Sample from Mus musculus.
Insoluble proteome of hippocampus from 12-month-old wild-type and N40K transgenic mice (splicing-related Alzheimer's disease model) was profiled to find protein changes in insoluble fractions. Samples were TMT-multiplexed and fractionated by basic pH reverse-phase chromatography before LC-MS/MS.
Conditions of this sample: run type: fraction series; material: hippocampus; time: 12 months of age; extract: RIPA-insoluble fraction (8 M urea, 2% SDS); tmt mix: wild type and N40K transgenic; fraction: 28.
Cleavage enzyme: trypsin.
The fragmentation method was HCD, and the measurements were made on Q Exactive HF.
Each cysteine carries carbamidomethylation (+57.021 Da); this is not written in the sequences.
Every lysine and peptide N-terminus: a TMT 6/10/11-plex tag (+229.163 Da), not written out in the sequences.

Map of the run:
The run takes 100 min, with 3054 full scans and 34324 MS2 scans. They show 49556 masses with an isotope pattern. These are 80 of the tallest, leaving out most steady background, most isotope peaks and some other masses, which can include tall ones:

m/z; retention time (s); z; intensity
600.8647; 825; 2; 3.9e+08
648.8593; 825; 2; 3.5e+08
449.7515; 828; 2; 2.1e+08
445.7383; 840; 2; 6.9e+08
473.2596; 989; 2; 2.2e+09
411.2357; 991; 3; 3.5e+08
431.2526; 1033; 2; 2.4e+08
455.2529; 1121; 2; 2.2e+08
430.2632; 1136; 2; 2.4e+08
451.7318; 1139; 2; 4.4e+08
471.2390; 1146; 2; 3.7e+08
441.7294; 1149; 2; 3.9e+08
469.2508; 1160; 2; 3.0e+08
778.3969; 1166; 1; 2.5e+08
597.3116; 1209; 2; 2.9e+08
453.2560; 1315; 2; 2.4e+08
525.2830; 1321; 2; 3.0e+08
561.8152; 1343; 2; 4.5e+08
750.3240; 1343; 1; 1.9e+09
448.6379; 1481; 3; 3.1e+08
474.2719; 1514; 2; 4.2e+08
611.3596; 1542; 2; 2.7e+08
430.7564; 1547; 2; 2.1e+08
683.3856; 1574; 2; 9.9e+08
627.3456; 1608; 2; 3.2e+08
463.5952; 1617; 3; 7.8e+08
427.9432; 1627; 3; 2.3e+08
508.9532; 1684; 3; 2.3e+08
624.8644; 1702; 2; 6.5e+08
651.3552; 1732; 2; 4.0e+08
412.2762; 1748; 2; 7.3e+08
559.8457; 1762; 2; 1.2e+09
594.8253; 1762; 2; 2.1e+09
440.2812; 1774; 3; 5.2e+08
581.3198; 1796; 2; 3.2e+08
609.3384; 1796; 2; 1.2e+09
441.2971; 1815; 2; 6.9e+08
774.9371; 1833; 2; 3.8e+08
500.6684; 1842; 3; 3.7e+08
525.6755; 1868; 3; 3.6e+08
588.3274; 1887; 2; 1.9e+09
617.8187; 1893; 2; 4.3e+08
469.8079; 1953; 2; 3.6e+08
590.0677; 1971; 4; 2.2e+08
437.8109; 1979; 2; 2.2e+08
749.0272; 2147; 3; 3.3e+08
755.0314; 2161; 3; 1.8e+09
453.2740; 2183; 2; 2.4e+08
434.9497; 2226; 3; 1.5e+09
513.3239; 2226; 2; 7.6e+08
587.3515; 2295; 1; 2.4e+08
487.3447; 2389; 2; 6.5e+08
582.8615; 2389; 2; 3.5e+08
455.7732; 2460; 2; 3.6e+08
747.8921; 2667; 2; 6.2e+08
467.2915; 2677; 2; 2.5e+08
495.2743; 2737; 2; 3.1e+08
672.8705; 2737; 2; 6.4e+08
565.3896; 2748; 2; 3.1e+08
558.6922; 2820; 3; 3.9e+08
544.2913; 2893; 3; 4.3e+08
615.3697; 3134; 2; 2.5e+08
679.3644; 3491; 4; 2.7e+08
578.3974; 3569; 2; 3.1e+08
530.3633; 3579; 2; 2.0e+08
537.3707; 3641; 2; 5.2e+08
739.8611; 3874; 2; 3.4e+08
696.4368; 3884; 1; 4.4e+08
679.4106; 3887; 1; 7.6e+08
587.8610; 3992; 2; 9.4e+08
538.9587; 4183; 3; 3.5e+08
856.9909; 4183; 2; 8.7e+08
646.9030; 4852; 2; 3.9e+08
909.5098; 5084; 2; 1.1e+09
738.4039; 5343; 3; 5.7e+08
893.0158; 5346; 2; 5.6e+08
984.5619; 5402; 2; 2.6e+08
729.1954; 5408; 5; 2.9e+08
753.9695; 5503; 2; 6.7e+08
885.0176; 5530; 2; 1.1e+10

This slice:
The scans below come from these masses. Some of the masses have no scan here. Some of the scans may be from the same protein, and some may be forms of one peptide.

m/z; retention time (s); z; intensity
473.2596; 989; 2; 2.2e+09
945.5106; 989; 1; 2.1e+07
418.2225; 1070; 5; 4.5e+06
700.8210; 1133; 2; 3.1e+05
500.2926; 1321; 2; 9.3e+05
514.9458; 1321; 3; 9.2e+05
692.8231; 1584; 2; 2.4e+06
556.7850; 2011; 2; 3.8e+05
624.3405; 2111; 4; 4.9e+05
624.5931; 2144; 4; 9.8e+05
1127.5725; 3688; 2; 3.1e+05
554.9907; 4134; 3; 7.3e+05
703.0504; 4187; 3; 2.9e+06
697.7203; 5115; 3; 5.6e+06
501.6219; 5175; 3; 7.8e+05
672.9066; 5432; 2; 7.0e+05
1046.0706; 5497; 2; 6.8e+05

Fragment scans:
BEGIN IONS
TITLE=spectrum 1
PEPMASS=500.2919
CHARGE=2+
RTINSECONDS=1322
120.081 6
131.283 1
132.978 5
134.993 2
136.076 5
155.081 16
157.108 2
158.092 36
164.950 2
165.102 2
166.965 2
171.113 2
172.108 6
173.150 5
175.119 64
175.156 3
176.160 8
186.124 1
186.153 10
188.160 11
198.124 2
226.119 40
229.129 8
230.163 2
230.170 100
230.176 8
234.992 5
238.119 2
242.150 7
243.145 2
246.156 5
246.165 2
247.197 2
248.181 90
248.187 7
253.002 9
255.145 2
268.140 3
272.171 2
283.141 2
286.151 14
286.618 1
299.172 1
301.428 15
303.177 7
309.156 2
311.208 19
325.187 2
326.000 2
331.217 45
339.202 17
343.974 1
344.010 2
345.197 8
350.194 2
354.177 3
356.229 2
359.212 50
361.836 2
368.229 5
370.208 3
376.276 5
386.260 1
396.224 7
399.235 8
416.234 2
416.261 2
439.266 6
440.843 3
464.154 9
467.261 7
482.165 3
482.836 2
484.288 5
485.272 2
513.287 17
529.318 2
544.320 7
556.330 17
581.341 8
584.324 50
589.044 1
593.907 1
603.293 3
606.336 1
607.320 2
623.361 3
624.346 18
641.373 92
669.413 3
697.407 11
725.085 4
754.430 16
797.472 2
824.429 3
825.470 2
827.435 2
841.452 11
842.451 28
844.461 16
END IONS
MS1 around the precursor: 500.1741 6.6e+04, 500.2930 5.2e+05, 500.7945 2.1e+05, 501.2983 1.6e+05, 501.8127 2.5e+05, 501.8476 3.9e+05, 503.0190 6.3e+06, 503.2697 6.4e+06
Fragment ions: 175.119 y1 | 246.156 y2 | 303.177 y3 | 416.261 y4 | 544.320 y6 | 641.373 y7 | 359.212 b1 | 513.287 b3 | 584.324 b4 | 697.407 b5 | 754.430 b6 | 825.470 b7 | 157.108 y1-H2O | 158.092 y1-NH3 | 229.129 y2-NH3 | 286.151 y3-NH3 | 399.235 y4-NH3 | 624.346 y7-NH3 | 331.217 a1 | 556.330 a4 | 669.413 a5 | 797.472 a7 | 155.081 internal PG | 171.113 internal LG | 226.119 internal PGA | 242.150 internal GAL | 299.172 internal GALG | 339.202 internal PGAL | 396.224 internal PGALG | 467.261 internal PGALGA | 230.170 whole tag
Likeliest peptide: EPGALGAR, almost certain, 99%
From: Autophagy-related protein 9A (Atg9a, Q68FE2)

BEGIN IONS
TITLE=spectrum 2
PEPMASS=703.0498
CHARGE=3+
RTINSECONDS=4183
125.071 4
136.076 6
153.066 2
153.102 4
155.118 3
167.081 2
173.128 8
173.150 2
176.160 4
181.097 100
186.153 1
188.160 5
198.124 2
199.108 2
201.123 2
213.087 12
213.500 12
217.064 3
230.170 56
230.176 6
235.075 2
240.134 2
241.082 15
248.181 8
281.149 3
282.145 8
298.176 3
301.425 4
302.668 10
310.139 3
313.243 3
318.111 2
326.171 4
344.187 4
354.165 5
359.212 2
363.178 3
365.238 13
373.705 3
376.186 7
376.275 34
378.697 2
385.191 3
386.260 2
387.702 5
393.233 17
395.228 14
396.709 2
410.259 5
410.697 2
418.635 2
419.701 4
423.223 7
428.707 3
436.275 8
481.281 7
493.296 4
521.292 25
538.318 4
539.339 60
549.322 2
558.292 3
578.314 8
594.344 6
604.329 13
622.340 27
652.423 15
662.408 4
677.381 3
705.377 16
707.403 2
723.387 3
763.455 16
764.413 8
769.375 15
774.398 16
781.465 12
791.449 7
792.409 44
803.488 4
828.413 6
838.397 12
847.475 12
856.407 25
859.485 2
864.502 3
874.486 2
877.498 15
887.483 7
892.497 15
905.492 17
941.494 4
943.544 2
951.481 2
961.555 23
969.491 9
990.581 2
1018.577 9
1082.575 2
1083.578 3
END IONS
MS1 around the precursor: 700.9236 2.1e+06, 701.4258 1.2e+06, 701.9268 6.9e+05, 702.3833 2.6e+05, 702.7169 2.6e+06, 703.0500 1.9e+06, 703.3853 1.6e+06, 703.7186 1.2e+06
Fragment ions: 376.275 y1 | 539.339 y2 | 652.423 y3 | 781.465 y4 | 393.233 b1 | 521.292 b2 | 622.340 b3 | 769.375 b4 | 856.407 b5 | 969.491 b6 | 1082.575 b7 | 763.455 y4-H2O | 864.502 y5-CH4SO | 961.555 y6-CH4SO | 604.329 b3-H2O | 705.377 b4-CH4SO | 792.409 b5-CH4SO | 838.397 b5-H2O | 905.492 b6-CH4SO | 951.481 b6-H2O | 1018.577 b7-CH4SO | 365.238 a1 | 493.296 a2 | 594.344 a3 | 828.413 a5 | 941.494 a6 | 136.076 Y immonium | 230.170 whole tag | 1083.578 b7 M+1
Likeliest peptide: YQTM(ox)SILPM(ox)ELYK, almost certain, 99%
From: Ras/Rap GTPase-activating protein SynGAP (Syngap1, F6SEU4)

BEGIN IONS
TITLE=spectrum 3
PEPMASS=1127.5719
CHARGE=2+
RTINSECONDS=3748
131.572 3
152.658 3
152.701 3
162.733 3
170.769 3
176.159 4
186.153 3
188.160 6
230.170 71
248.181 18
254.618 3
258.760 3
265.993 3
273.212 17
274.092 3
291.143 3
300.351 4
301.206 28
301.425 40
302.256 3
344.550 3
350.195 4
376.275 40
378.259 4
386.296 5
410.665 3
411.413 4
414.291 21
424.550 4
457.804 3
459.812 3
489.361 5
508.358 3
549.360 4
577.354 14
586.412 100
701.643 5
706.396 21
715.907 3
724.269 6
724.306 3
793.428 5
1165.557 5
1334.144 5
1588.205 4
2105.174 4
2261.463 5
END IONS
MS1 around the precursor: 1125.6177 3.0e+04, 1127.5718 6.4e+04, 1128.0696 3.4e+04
Fragment ions: 376.275 y1 | 489.361 y2 | 586.412 y3 | 301.206 b1 | 414.291 b2 | 577.354 b3 | 706.396 b4 | 793.428 b5 | 1165.557 b8 | 273.212 a1 | 386.296 a2 | 549.360 a3 | 230.170 whole tag
Likeliest peptide: ALYESEENCEVDPIK, almost certain, 99%
From: Ras/Rap GTPase-activating protein SynGAP (Syngap1, F6SEU4)

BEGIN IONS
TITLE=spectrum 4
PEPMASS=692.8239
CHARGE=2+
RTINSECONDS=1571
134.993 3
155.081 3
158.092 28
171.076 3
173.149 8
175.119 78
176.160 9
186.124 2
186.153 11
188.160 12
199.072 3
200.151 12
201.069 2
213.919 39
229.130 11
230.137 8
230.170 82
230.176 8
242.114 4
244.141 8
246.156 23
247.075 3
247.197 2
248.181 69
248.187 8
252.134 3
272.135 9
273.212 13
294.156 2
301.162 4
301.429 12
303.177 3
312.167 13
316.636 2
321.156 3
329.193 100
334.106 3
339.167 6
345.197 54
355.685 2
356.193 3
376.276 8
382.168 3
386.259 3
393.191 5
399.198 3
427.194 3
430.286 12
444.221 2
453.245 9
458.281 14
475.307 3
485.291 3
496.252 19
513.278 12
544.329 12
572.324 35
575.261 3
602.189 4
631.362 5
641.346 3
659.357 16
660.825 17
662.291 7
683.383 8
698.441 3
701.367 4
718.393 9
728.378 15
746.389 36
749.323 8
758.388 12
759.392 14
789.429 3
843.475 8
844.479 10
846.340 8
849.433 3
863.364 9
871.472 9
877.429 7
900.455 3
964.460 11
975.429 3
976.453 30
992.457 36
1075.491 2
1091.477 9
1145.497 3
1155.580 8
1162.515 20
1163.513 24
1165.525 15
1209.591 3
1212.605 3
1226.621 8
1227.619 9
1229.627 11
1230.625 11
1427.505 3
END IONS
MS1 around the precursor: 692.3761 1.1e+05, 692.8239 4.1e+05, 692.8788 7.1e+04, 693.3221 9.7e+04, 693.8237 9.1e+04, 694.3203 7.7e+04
Fragment ions: 175.119 y1 | 246.156 y2 | 393.191 y3 | 345.197 b1 | 458.281 b2 | 572.324 b3 | 659.357 b4 | 746.389 b5 | 877.429 b6 | 992.457 b7 | 158.092 y1-NH3 | 229.130 y2-NH3 | 329.193 y3-CH4SO | 444.221 y4-CH4SO | 575.261 y5-CH4SO | 662.291 y6-CH4SO | 749.323 y7-CH4SO | 863.364 y8-CH4SO | 976.453 y9-CH4SO | 641.346 b4-H2O | 728.378 b5-H2O | 975.429 b7-NH3 | 1075.491 b8-CH4SO | 430.286 a2 | 544.329 a3 | 631.362 a4 | 718.393 a5 | 849.433 a6 | 964.460 a7 | 660.825 p-CH4SO 2+ | 334.106 internal SMD | 230.170 whole tag
Likeliest peptide: DLNSSMDM(ox)AR, almost certain, 99%
From: a variant or close relative of Ras/Rap GTPase-activating protein SynGAP (Syngap1, F6SEU4)

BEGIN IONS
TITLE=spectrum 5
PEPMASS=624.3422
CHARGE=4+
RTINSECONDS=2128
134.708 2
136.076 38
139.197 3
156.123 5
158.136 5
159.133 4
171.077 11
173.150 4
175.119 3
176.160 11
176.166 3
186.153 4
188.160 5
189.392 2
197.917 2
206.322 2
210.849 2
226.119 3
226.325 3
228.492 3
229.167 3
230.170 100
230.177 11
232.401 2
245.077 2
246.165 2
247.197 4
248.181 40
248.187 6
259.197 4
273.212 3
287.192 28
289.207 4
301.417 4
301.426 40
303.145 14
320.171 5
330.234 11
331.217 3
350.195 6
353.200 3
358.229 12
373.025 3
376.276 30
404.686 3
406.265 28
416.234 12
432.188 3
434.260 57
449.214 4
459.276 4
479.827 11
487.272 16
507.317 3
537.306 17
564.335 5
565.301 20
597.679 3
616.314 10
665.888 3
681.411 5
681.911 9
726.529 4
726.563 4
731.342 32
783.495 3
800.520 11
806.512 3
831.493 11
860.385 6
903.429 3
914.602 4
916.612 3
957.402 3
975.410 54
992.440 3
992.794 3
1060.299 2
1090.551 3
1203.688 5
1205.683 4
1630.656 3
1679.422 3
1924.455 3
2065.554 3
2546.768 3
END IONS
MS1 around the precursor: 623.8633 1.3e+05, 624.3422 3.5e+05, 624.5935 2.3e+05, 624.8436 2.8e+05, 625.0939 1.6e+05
Fragment ions: 376.276 y1 | 479.827 y4 2+ | 507.317 y8 3+ | 358.229 b1 | 487.272 b2 | 616.314 b3 | 731.342 b4 | 860.385 b5 | 975.410 b6 | 957.402 b6-H2O | 330.234 a1 | 459.276 a2 | 449.214 internal YRE | 136.076 Y immonium | 230.170 whole tag
Likeliest peptide: QEEDEDYRELPQKK, almost certain, 99%
From: Zinc finger protein 512 (Znf512, Q69Z99)

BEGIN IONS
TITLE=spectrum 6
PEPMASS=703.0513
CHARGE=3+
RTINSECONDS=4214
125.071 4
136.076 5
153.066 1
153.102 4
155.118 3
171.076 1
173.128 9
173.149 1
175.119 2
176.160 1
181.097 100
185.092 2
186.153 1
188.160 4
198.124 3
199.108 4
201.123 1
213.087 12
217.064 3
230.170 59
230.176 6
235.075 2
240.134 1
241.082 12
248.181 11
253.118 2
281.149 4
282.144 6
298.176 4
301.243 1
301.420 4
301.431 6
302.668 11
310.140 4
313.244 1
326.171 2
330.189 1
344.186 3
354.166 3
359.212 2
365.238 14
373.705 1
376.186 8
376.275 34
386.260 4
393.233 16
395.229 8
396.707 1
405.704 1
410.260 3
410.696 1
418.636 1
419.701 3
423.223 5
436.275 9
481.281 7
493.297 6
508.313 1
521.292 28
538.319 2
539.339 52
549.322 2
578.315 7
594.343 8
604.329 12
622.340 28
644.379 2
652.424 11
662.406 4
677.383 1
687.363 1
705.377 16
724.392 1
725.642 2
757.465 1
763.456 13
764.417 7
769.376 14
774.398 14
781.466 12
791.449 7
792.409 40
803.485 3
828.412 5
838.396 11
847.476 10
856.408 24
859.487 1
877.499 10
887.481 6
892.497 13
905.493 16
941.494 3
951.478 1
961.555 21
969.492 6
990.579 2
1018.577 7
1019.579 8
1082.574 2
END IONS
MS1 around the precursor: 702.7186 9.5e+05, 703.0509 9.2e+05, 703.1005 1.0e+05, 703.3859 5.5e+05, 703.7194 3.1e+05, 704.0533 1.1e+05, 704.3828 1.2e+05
Same precursor as scan 2. Shared peaks include that scan's b4, b5, b6, b7, y1, y2, y3 and y4.
Fragment ions: 376.275 y1 | 539.339 y2 | 652.424 y3 | 781.466 y4 | 393.233 b1 | 521.292 b2 | 622.340 b3 | 769.376 b4 | 856.408 b5 | 969.492 b6 | 1082.574 b7 | 763.456 y4-H2O | 961.555 y6-CH4SO | 604.329 b3-H2O | 705.377 b4-CH4SO | 792.409 b5-CH4SO | 838.396 b5-H2O | 905.493 b6-CH4SO | 951.478 b6-H2O | 1018.577 b7-CH4SO | 365.238 a1 | 493.297 a2 | 594.343 a3 | 828.412 a5 | 941.494 a6 | 136.076 Y immonium | 230.170 whole tag | 1019.579 b7-CH4SO M+1
Likeliest peptide: YQTM(ox)SILPM(ox)ELYK, highly likely, 90%
From: Ras/Rap GTPase-activating protein SynGAP (Syngap1, F6SEU4)

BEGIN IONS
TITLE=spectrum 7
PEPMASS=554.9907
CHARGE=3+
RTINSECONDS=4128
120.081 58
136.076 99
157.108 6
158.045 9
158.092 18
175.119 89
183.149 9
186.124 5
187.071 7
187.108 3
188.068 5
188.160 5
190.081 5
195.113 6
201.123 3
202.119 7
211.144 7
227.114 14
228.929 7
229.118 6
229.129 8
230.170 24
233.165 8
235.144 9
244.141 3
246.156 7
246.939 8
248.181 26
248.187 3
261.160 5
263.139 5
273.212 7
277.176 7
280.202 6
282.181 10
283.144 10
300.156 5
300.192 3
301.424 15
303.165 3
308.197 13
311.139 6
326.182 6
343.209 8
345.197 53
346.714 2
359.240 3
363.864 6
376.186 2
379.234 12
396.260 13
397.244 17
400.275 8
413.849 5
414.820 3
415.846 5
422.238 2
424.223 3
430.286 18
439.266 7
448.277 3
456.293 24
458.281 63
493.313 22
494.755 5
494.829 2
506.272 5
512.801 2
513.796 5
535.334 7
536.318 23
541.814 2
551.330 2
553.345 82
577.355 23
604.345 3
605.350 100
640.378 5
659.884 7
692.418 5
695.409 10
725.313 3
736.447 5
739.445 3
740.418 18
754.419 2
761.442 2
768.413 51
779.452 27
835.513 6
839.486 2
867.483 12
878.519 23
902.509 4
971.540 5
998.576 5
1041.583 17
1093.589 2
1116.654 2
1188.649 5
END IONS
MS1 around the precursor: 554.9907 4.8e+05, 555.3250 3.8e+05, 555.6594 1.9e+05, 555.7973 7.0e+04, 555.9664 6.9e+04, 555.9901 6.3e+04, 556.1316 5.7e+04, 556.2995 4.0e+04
Fragment ions: 175.119 y1 | 246.156 y2 | 359.240 y3 | 456.293 y4 | 553.345 y5 | 277.176 y5 2+ | 448.277 y8 2+ | 659.884 y11 2+ | 345.197 b1 | 458.281 b2 | 605.350 b3 | 768.413 b4 | 867.483 b5 | 157.108 y1-H2O | 158.092 y1-NH3 | 229.129 y2-NH3 | 439.266 y4-NH3 | 536.318 y5-NH3 | 692.418 y6-NH3 | 346.714 y6-NH3 2+ | 779.452 y7-NH3 | 878.519 y8-NH3 | 1041.583 y9-NH3 | 1188.649 y10-NH3 | 1093.589 b7-NH3 | 430.286 a2 | 577.355 a3 | 740.418 a4 | 839.486 a5 | 183.149 internal PL-CO | 187.108 internal VS | 195.113 internal PP | 211.144 internal PL | 233.165 internal LF-CO | 235.144 internal YV-CO | 244.141 internal SR | 261.160 internal LF | 263.139 internal YV | 282.181 internal PLA | 283.144 internal FY-CO | 308.197 internal PPL | 311.139 internal FY | 343.209 internal VSR | 379.234 internal PPLA | 424.223 internal LFY | 506.272 internal YVSR | 120.081 F immonium | 136.076 Y immonium | 230.170 whole tag
Likeliest peptide: DLFYVSRPPLAR, almost certain, 99%
From: Ras/Rap GTPase-activating protein SynGAP (Syngap1, F6SEU4)

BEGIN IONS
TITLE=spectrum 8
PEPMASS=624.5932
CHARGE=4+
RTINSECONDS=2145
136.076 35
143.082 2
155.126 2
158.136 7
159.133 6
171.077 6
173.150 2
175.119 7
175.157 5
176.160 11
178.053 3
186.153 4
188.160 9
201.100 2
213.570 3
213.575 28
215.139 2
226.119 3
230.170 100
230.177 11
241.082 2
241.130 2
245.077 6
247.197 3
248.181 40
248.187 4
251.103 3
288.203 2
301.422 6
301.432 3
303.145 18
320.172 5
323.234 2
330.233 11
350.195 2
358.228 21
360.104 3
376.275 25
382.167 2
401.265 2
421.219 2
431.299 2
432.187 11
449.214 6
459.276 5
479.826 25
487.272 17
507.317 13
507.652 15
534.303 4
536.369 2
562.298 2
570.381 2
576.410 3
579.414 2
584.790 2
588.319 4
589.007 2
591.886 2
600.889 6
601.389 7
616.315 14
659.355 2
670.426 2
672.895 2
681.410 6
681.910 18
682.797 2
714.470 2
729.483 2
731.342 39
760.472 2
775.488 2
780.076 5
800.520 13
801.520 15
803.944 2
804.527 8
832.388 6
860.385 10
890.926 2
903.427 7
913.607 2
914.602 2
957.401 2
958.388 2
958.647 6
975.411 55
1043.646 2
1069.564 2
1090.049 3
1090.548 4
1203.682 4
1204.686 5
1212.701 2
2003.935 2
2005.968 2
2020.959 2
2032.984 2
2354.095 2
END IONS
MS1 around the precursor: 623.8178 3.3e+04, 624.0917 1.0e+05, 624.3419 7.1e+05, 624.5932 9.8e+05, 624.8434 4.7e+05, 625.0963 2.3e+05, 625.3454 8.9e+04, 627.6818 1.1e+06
Fragment ions: 376.275 y1 | 431.299 y3 2+ | 958.647 y4 | 479.826 y4 2+ | 536.369 y5 2+ | 600.889 y6 2+ | 760.472 y8 2+ | 507.317 y8 3+ | 358.228 b1 | 487.272 b2 | 616.315 b3 | 731.342 b4 | 860.385 b5 | 975.411 b6 | 591.886 y6-H2O 2+ | 670.426 y7-NH3 2+ | 957.401 b6-H2O | 958.388 b6-NH3 | 330.233 a1 | 459.276 a2 | 588.319 a3 | 832.388 a5 | 360.104 internal DED | 449.214 internal YRE | 562.298 internal YREL | 136.076 Y immonium | 230.170 whole tag | 507.652 y8 3+ M+1 | 601.389 y6 2+ M+1
Likeliest peptide: QEEDEDYRELPQKK picked at isotope +1, almost certain, 99%
From: Zinc finger protein 512 (Znf512, Q69Z99)

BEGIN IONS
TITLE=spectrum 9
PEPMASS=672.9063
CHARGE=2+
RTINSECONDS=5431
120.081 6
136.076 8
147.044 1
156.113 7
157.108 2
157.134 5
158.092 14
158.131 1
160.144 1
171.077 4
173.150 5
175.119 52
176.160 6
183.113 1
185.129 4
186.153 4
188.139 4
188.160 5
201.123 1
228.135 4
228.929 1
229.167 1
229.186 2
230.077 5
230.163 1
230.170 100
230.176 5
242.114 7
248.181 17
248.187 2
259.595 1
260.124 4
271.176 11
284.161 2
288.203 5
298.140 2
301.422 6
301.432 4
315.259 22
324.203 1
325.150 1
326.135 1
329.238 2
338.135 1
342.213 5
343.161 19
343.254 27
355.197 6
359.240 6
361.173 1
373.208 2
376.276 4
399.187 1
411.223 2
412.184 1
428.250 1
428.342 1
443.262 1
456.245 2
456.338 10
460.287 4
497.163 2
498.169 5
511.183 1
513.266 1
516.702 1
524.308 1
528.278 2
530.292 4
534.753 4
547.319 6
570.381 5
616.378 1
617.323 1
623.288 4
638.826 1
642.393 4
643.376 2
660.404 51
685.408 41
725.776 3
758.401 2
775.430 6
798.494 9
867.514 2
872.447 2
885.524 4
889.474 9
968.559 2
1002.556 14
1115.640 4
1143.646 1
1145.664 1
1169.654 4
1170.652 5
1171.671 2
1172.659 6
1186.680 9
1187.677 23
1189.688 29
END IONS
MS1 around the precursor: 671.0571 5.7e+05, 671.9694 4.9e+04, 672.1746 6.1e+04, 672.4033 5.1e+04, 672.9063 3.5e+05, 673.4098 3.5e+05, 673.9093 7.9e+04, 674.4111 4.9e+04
Fragment ions: 175.119 y1 | 288.203 y2 | 359.240 y3 | 460.287 y4 | 547.319 y5 | 660.404 y6 | 775.430 y7 | 889.474 y8 | 1002.556 y9 | 343.254 b1 | 456.338 b2 | 570.381 b3 | 685.408 b4 | 798.494 b5 | 885.524 b6 | 157.108 y1-H2O | 158.092 y1-NH3 | 271.176 y2-NH3 | 342.213 y3-NH3 | 443.262 y4-NH3 | 530.292 y5-NH3 | 642.393 y6-H2O | 643.376 y6-NH3 | 758.401 y7-NH3 | 872.447 y8-NH3 | 867.514 b6-H2O | 968.559 b7-H2O | 315.259 a1 | 428.342 a2 | 157.134 internal AL-CO | 183.113 internal IS-H2O | 185.129 internal AL | 201.123 internal IS | 228.135 internal LN | 230.077 internal ND | 242.114 internal STA-H2O | 260.124 internal STA | 343.161 internal LND | 373.208 internal ISTA | 456.245 internal LNDI | 230.170 whole tag
Likeliest peptide: LLNDISTALR, almost certain, 99%
From: Ras/Rap GTPase-activating protein SynGAP (Syngap1, F6SEU4)

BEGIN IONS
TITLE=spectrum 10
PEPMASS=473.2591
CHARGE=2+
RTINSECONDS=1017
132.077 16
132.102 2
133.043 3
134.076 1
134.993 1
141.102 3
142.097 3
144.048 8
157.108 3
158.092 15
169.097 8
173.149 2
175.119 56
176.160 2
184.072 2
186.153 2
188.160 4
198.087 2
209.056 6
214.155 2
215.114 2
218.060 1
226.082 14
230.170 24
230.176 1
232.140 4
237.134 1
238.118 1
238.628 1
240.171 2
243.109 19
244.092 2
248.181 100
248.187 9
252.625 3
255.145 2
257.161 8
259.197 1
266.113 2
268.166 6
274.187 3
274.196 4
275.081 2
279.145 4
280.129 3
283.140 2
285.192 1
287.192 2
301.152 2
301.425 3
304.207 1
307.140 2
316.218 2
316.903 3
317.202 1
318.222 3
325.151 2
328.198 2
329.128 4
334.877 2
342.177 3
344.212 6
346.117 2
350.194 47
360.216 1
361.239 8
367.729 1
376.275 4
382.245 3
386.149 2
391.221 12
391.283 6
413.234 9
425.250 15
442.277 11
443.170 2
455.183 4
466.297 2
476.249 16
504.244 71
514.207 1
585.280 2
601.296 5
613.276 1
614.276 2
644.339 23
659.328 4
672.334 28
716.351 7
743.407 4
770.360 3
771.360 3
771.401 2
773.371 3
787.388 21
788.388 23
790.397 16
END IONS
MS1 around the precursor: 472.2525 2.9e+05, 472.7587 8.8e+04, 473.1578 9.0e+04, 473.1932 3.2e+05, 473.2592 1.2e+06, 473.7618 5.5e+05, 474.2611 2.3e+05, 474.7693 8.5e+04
Fragment ions: 175.119 y1 | 274.187 y2 | 442.277 y4 | 659.328 y6 | 287.192 b1 | 344.212 b2 | 504.244 b3 | 601.296 b4 | 672.334 b5 | 771.401 b6 | 157.108 y1-H2O | 158.092 y1-NH3 | 257.161 y2-NH3 | 328.198 y3-NH3 | 425.250 y4-NH3 | 585.280 y5-NH3 | 259.197 a1 | 316.218 a2 | 476.249 a3 | 644.339 a5 | 743.407 a6 | 268.166 internal PAV | 329.128 internal CPA | 386.149 internal GCPA | 133.043 C(cam) immonium | 230.170 whole tag
Likeliest peptide: GGCPAVR, highly likely, 95%
From: Ras/Rap GTPase-activating protein SynGAP (Syngap1, F6SEU4)

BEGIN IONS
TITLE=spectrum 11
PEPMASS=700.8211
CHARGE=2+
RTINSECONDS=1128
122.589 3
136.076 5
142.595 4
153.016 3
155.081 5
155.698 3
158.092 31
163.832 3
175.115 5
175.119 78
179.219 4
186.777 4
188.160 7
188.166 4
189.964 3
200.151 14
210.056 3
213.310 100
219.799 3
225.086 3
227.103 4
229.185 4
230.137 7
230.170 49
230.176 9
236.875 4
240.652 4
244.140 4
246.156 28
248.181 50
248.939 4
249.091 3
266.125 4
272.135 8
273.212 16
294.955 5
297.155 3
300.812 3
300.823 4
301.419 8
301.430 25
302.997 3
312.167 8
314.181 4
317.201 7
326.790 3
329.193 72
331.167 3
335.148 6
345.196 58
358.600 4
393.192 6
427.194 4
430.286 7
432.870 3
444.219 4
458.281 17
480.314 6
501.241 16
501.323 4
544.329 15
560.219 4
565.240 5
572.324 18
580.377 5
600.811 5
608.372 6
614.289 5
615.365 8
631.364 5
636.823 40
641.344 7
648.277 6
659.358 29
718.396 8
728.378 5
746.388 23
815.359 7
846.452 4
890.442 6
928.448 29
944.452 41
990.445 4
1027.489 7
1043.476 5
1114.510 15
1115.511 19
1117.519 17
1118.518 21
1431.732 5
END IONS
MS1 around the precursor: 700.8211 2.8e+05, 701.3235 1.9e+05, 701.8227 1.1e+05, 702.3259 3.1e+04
Relative to scan 4, the neutral mass is about 15.99 Da heavier. The peaks in common include that scan's b1, b2, b3, b4, b5, y1, y2 and y3.
Fragment ions: 175.119 y1 | 246.156 y2 | 393.192 y3 | 345.196 b1 | 458.281 b2 | 572.324 b3 | 659.358 b4 | 746.388 b5 | 158.092 y1-NH3 | 329.193 y3-CH4SO | 444.219 y4-CH4SO | 641.344 b4-H2O | 728.378 b5-H2O | 944.452 b7-CH4SO | 990.445 b7-H2O | 317.201 a1 | 430.286 a2 | 544.329 a3 | 631.364 a4 | 718.396 a5 | 230.170 whole tag
Likeliest peptide: DLNSSM(ox)DM(ox)AR, almost certain, 99%
From: a variant or close relative of Ras/Rap GTPase-activating protein SynGAP (Syngap1, F6SEU4)

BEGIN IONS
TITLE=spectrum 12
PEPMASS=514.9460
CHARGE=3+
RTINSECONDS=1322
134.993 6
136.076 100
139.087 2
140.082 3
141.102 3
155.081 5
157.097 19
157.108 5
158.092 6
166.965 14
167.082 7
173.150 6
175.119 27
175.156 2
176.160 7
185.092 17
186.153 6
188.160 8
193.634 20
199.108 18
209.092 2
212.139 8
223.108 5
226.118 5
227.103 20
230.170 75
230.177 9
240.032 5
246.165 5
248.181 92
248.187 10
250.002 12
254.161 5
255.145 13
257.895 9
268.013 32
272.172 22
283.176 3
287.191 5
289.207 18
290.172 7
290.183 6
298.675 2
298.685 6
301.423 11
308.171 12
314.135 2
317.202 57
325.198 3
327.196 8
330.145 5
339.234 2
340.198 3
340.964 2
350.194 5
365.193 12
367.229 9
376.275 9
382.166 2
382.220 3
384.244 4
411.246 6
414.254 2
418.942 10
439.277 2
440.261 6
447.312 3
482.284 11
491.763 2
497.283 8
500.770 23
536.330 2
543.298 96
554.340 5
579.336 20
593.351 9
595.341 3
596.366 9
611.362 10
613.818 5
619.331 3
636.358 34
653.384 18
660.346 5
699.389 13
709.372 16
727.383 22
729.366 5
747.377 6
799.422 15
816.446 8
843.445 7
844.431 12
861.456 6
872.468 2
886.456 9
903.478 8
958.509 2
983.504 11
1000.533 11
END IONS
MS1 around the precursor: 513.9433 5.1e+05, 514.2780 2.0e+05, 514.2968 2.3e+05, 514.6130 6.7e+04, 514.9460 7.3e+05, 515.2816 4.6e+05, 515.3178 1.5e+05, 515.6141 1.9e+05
Fragment ions: 175.119 y1 | 272.172 y2 | 596.366 y5 | 298.685 y5 2+ | 653.384 y6 | 327.196 y6 2+ | 816.446 y7 | 903.478 y8 | 1000.533 y9 | 500.770 y9 2+ | 613.818 y11 2+ | 317.202 b1 | 414.254 b2 | 543.298 b3 | 727.383 b5 | 157.108 y1-H2O | 158.092 y1-NH3 | 254.161 y2-H2O | 255.145 y2-NH3 | 411.246 y3-NH3 | 482.284 y4-NH3 | 579.336 y5-NH3 | 290.172 y5-NH3 2+ | 636.358 y6-NH3 | 799.422 y7-NH3 | 886.456 y8-NH3 | 983.504 y9-NH3 | 491.763 y9-H2O 2+ | 709.372 b5-H2O | 289.207 a1 | 699.389 a5 | 155.081 internal GP | 157.097 internal PS-CO | 167.082 internal PS-H2O | 185.092 internal PS | 199.108 internal PE-CO | 209.092 internal PE-H2O | 226.118 internal GPA | 227.103 internal PE | 314.135 internal EPS | 325.198 internal PAR | 382.220 internal GPAR | 136.076 Y immonium | 230.170 whole tag
Likeliest peptide: SPEPSYGPARPR, almost certain, 99%
From: Ras/Rap GTPase-activating protein SynGAP (Syngap1, F6SEU4)

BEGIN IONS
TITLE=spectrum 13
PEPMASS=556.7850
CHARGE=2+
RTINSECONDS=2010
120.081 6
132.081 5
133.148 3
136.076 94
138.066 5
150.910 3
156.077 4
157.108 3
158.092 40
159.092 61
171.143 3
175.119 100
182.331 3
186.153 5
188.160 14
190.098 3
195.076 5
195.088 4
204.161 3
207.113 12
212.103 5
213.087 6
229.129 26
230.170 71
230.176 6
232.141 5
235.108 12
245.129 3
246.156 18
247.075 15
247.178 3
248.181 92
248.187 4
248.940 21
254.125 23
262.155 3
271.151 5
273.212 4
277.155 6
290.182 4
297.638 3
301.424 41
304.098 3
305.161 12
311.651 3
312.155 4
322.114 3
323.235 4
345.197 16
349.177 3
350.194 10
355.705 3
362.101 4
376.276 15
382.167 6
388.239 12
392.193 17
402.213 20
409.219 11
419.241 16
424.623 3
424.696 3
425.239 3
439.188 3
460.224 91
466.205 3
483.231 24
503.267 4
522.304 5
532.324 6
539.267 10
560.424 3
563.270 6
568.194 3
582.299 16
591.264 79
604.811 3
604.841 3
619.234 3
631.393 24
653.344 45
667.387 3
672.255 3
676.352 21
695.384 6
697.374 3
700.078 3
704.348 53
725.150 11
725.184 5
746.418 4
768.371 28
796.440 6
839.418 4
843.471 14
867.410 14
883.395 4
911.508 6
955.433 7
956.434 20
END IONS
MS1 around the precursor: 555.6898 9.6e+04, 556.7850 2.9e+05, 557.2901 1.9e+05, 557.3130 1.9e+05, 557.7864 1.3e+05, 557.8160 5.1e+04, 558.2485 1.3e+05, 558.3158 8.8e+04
Fragment ions: 175.119 y1 | 246.156 y2 | 409.219 y3 | 522.304 y4 | 653.344 y5 | 768.371 y6 | 345.197 b1 | 460.224 b2 | 591.264 b3 | 704.348 b4 | 867.410 b5 | 157.108 y1-H2O | 158.092 y1-NH3 | 229.129 y2-NH3 | 392.193 y3-NH3 | 563.270 a3 | 676.352 a4 | 839.418 a5 | 207.113 internal YA-CO | 235.108 internal YA | 247.075 internal DM | 277.155 internal LY | 136.076 Y immonium | 230.170 whole tag
Likeliest peptide: DDMLYAR, almost certain, 99%
From: Ras/Rap GTPase-activating protein SynGAP (Syngap1, F6SEU4)

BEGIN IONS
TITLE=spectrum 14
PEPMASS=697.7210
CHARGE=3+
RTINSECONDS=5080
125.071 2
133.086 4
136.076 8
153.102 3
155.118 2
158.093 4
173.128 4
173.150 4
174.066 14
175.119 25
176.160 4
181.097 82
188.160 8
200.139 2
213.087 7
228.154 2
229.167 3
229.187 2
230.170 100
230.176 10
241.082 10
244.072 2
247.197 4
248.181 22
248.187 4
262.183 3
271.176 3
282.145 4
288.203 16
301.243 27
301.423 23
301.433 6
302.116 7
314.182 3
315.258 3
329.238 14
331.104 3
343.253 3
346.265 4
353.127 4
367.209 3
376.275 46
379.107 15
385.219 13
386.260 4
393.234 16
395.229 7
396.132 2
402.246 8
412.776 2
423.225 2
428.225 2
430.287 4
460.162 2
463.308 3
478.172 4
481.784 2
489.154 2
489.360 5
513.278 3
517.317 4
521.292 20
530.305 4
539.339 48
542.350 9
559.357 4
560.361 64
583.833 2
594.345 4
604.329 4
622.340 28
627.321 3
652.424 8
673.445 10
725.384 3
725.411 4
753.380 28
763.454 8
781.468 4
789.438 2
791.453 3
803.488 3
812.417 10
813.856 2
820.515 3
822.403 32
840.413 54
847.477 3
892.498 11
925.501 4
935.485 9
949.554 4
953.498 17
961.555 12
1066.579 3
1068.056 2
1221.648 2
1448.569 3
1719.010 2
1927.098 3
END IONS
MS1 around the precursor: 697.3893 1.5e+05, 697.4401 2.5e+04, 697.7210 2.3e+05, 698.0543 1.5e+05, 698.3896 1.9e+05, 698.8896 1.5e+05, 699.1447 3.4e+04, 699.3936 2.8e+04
Against scan 2, this peptide measures about 15.99 Da lighter. The peaks in common include that scan's b1, b2, b3, y1, y2, y3 and y4. Moved by the same mass: scan 2's b4 to 753.380, b5 to 840.413, b6 to 953.498, b7 to 1066.579.
Fragment ions: 376.275 y1 | 539.339 y2 | 652.424 y3 | 781.468 y4 | 513.278 y6 2+ | 393.234 b1 | 521.292 b2 | 622.340 b3 | 753.380 b4 | 840.413 b5 | 953.498 b6 | 1066.579 b7 | 763.454 y4-H2O | 961.555 y6-CH4SO | 604.329 b3-H2O | 822.403 b5-H2O | 935.485 b6-H2O | 594.345 a3 | 725.384 a4 | 812.417 a5 | 925.501 a6 | 136.076 Y immonium | 230.170 whole tag
Likeliest peptide: YQTMSILPM(ox)ELYK, highly likely, 90%
From: Ras/Rap GTPase-activating protein SynGAP (Syngap1, F6SEU4)

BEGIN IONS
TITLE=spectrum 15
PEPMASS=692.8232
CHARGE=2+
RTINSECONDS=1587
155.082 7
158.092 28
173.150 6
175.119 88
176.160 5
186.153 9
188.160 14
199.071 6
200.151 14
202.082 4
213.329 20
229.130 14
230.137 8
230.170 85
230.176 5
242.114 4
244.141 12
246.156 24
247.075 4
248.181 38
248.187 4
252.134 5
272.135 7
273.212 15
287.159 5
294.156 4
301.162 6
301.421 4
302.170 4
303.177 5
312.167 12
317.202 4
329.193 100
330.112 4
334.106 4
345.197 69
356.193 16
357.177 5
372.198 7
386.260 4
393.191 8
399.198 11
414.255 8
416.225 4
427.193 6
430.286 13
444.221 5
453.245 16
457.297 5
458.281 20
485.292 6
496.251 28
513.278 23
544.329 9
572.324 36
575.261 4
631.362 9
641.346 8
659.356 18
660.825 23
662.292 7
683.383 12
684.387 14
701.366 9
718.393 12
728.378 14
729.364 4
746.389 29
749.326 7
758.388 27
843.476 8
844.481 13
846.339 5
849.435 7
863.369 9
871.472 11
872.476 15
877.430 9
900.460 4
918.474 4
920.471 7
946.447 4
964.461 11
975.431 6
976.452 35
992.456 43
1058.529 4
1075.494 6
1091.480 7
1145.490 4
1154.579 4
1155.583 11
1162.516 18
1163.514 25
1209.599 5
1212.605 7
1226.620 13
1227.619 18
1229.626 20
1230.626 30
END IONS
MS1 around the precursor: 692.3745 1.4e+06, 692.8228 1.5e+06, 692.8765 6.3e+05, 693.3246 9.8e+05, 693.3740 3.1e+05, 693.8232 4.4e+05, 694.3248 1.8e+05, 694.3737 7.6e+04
Same precursor as scan 4 and at about the same time. The peaks in common include that scan's b3, b4, b5, b6, b7, y1, y2 and y3.
Fragment ions: 175.119 y1 | 246.156 y2 | 393.191 y3 | 345.197 b1 | 458.281 b2 | 572.324 b3 | 659.356 b4 | 746.389 b5 | 877.430 b6 | 992.456 b7 | 158.092 y1-NH3 | 229.130 y2-NH3 | 329.193 y3-CH4SO | 444.221 y4-CH4SO | 575.261 y5-CH4SO | 662.292 y6-CH4SO | 749.326 y7-CH4SO | 863.369 y8-CH4SO | 976.452 y9-CH4SO | 641.346 b4-H2O | 728.378 b5-H2O | 729.364 b5-NH3 | 975.431 b7-NH3 | 1075.494 b8-CH4SO | 317.202 a1 | 430.286 a2 | 544.329 a3 | 631.362 a4 | 718.393 a5 | 849.435 a6 | 964.461 a7 | 660.825 p-CH4SO 2+ | 334.106 internal SMD | 230.170 whole tag
Likeliest peptide: DLNSSMDM(ox)AR, almost certain, 99%
From: a variant or close relative of Ras/Rap GTPase-activating protein SynGAP (Syngap1, F6SEU4)

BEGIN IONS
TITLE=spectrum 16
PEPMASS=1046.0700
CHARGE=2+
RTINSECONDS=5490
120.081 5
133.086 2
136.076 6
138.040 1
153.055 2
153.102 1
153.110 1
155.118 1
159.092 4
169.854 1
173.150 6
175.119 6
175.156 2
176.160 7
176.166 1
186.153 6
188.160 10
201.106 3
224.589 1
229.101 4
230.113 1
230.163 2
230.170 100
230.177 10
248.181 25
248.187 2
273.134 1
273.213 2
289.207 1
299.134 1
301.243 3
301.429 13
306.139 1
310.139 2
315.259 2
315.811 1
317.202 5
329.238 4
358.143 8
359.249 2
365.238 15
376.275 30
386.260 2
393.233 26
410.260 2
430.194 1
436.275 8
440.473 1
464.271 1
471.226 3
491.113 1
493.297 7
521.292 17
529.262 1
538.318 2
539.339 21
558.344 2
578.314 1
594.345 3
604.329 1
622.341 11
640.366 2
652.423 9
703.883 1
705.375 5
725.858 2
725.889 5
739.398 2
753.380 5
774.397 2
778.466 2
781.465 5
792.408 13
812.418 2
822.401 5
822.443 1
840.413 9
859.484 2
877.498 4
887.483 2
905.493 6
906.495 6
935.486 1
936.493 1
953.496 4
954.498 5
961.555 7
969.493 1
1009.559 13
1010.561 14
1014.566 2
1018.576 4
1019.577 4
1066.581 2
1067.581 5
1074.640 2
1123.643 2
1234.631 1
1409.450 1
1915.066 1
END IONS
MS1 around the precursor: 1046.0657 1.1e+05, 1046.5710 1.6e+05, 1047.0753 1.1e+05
The same neutral mass as scan 14, in a different charge state, but 7 min later. Shared peaks include scan 14's b4, b5, b6, b7, y1, y2, y3 and y4.
Fragment ions: 376.275 y1 | 539.339 y2 | 652.423 y3 | 781.465 y4 | 393.233 b1 | 521.292 b2 | 622.341 b3 | 753.380 b4 | 840.413 b5 | 953.496 b6 | 1066.581 b7 | 359.249 y1-NH3 | 961.555 y6-CH4SO | 1074.640 y7-CH4SO | 604.329 b3-H2O | 822.401 b5-H2O | 935.486 b6-H2O | 365.238 a1 | 493.297 a2 | 594.345 a3 | 812.418 a5 | 136.076 Y immonium | 230.170 whole tag | 936.493 b6-H2O M+1 | 954.498 b6 M+1
Likeliest peptide: YQTMSILPM(ox)ELYK, almost certain, 99%
From: Ras/Rap GTPase-activating protein SynGAP (Syngap1, F6SEU4)

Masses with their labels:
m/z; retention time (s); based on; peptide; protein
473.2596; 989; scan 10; GGCPAVR; Syngap1
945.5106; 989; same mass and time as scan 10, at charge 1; GGCPAVR; Syngap1
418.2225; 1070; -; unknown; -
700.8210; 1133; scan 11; DLNSSM(ox)DM(ox)AR; a variant or close relative of Syngap1
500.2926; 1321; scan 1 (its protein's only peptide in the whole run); EPGALGAR; Atg9a (rests on one peptide)
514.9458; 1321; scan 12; SPEPSYGPARPR; Syngap1
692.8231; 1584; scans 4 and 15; DLNSSMDM(ox)AR; a variant or close relative of Syngap1
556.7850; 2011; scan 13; DDMLYAR; Syngap1
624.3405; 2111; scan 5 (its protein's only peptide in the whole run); QEEDEDYRELPQKK; Znf512 (rests on one peptide)
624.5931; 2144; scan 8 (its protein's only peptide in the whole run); QEEDEDYRELPQKK picked at isotope +1; Znf512 (rests on one peptide)
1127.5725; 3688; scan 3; ALYESEENCEVDPIK; Syngap1
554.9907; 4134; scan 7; DLFYVSRPPLAR; Syngap1
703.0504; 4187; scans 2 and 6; YQTM(ox)SILPM(ox)ELYK; Syngap1
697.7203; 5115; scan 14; YQTMSILPM(ox)ELYK; Syngap1
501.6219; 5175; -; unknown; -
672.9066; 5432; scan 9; LLNDISTALR; Syngap1
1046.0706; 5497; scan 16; YQTMSILPM(ox)ELYK; Syngap1

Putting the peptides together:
- Scans 2, 3, 4, 6, 7, 9, 10, 11, 12, 13, 14, 15 and 16: 8 peptides of Ras/Rap GTPase-activating protein SynGAP (Syngap1, F6SEU4) or of its close relatives.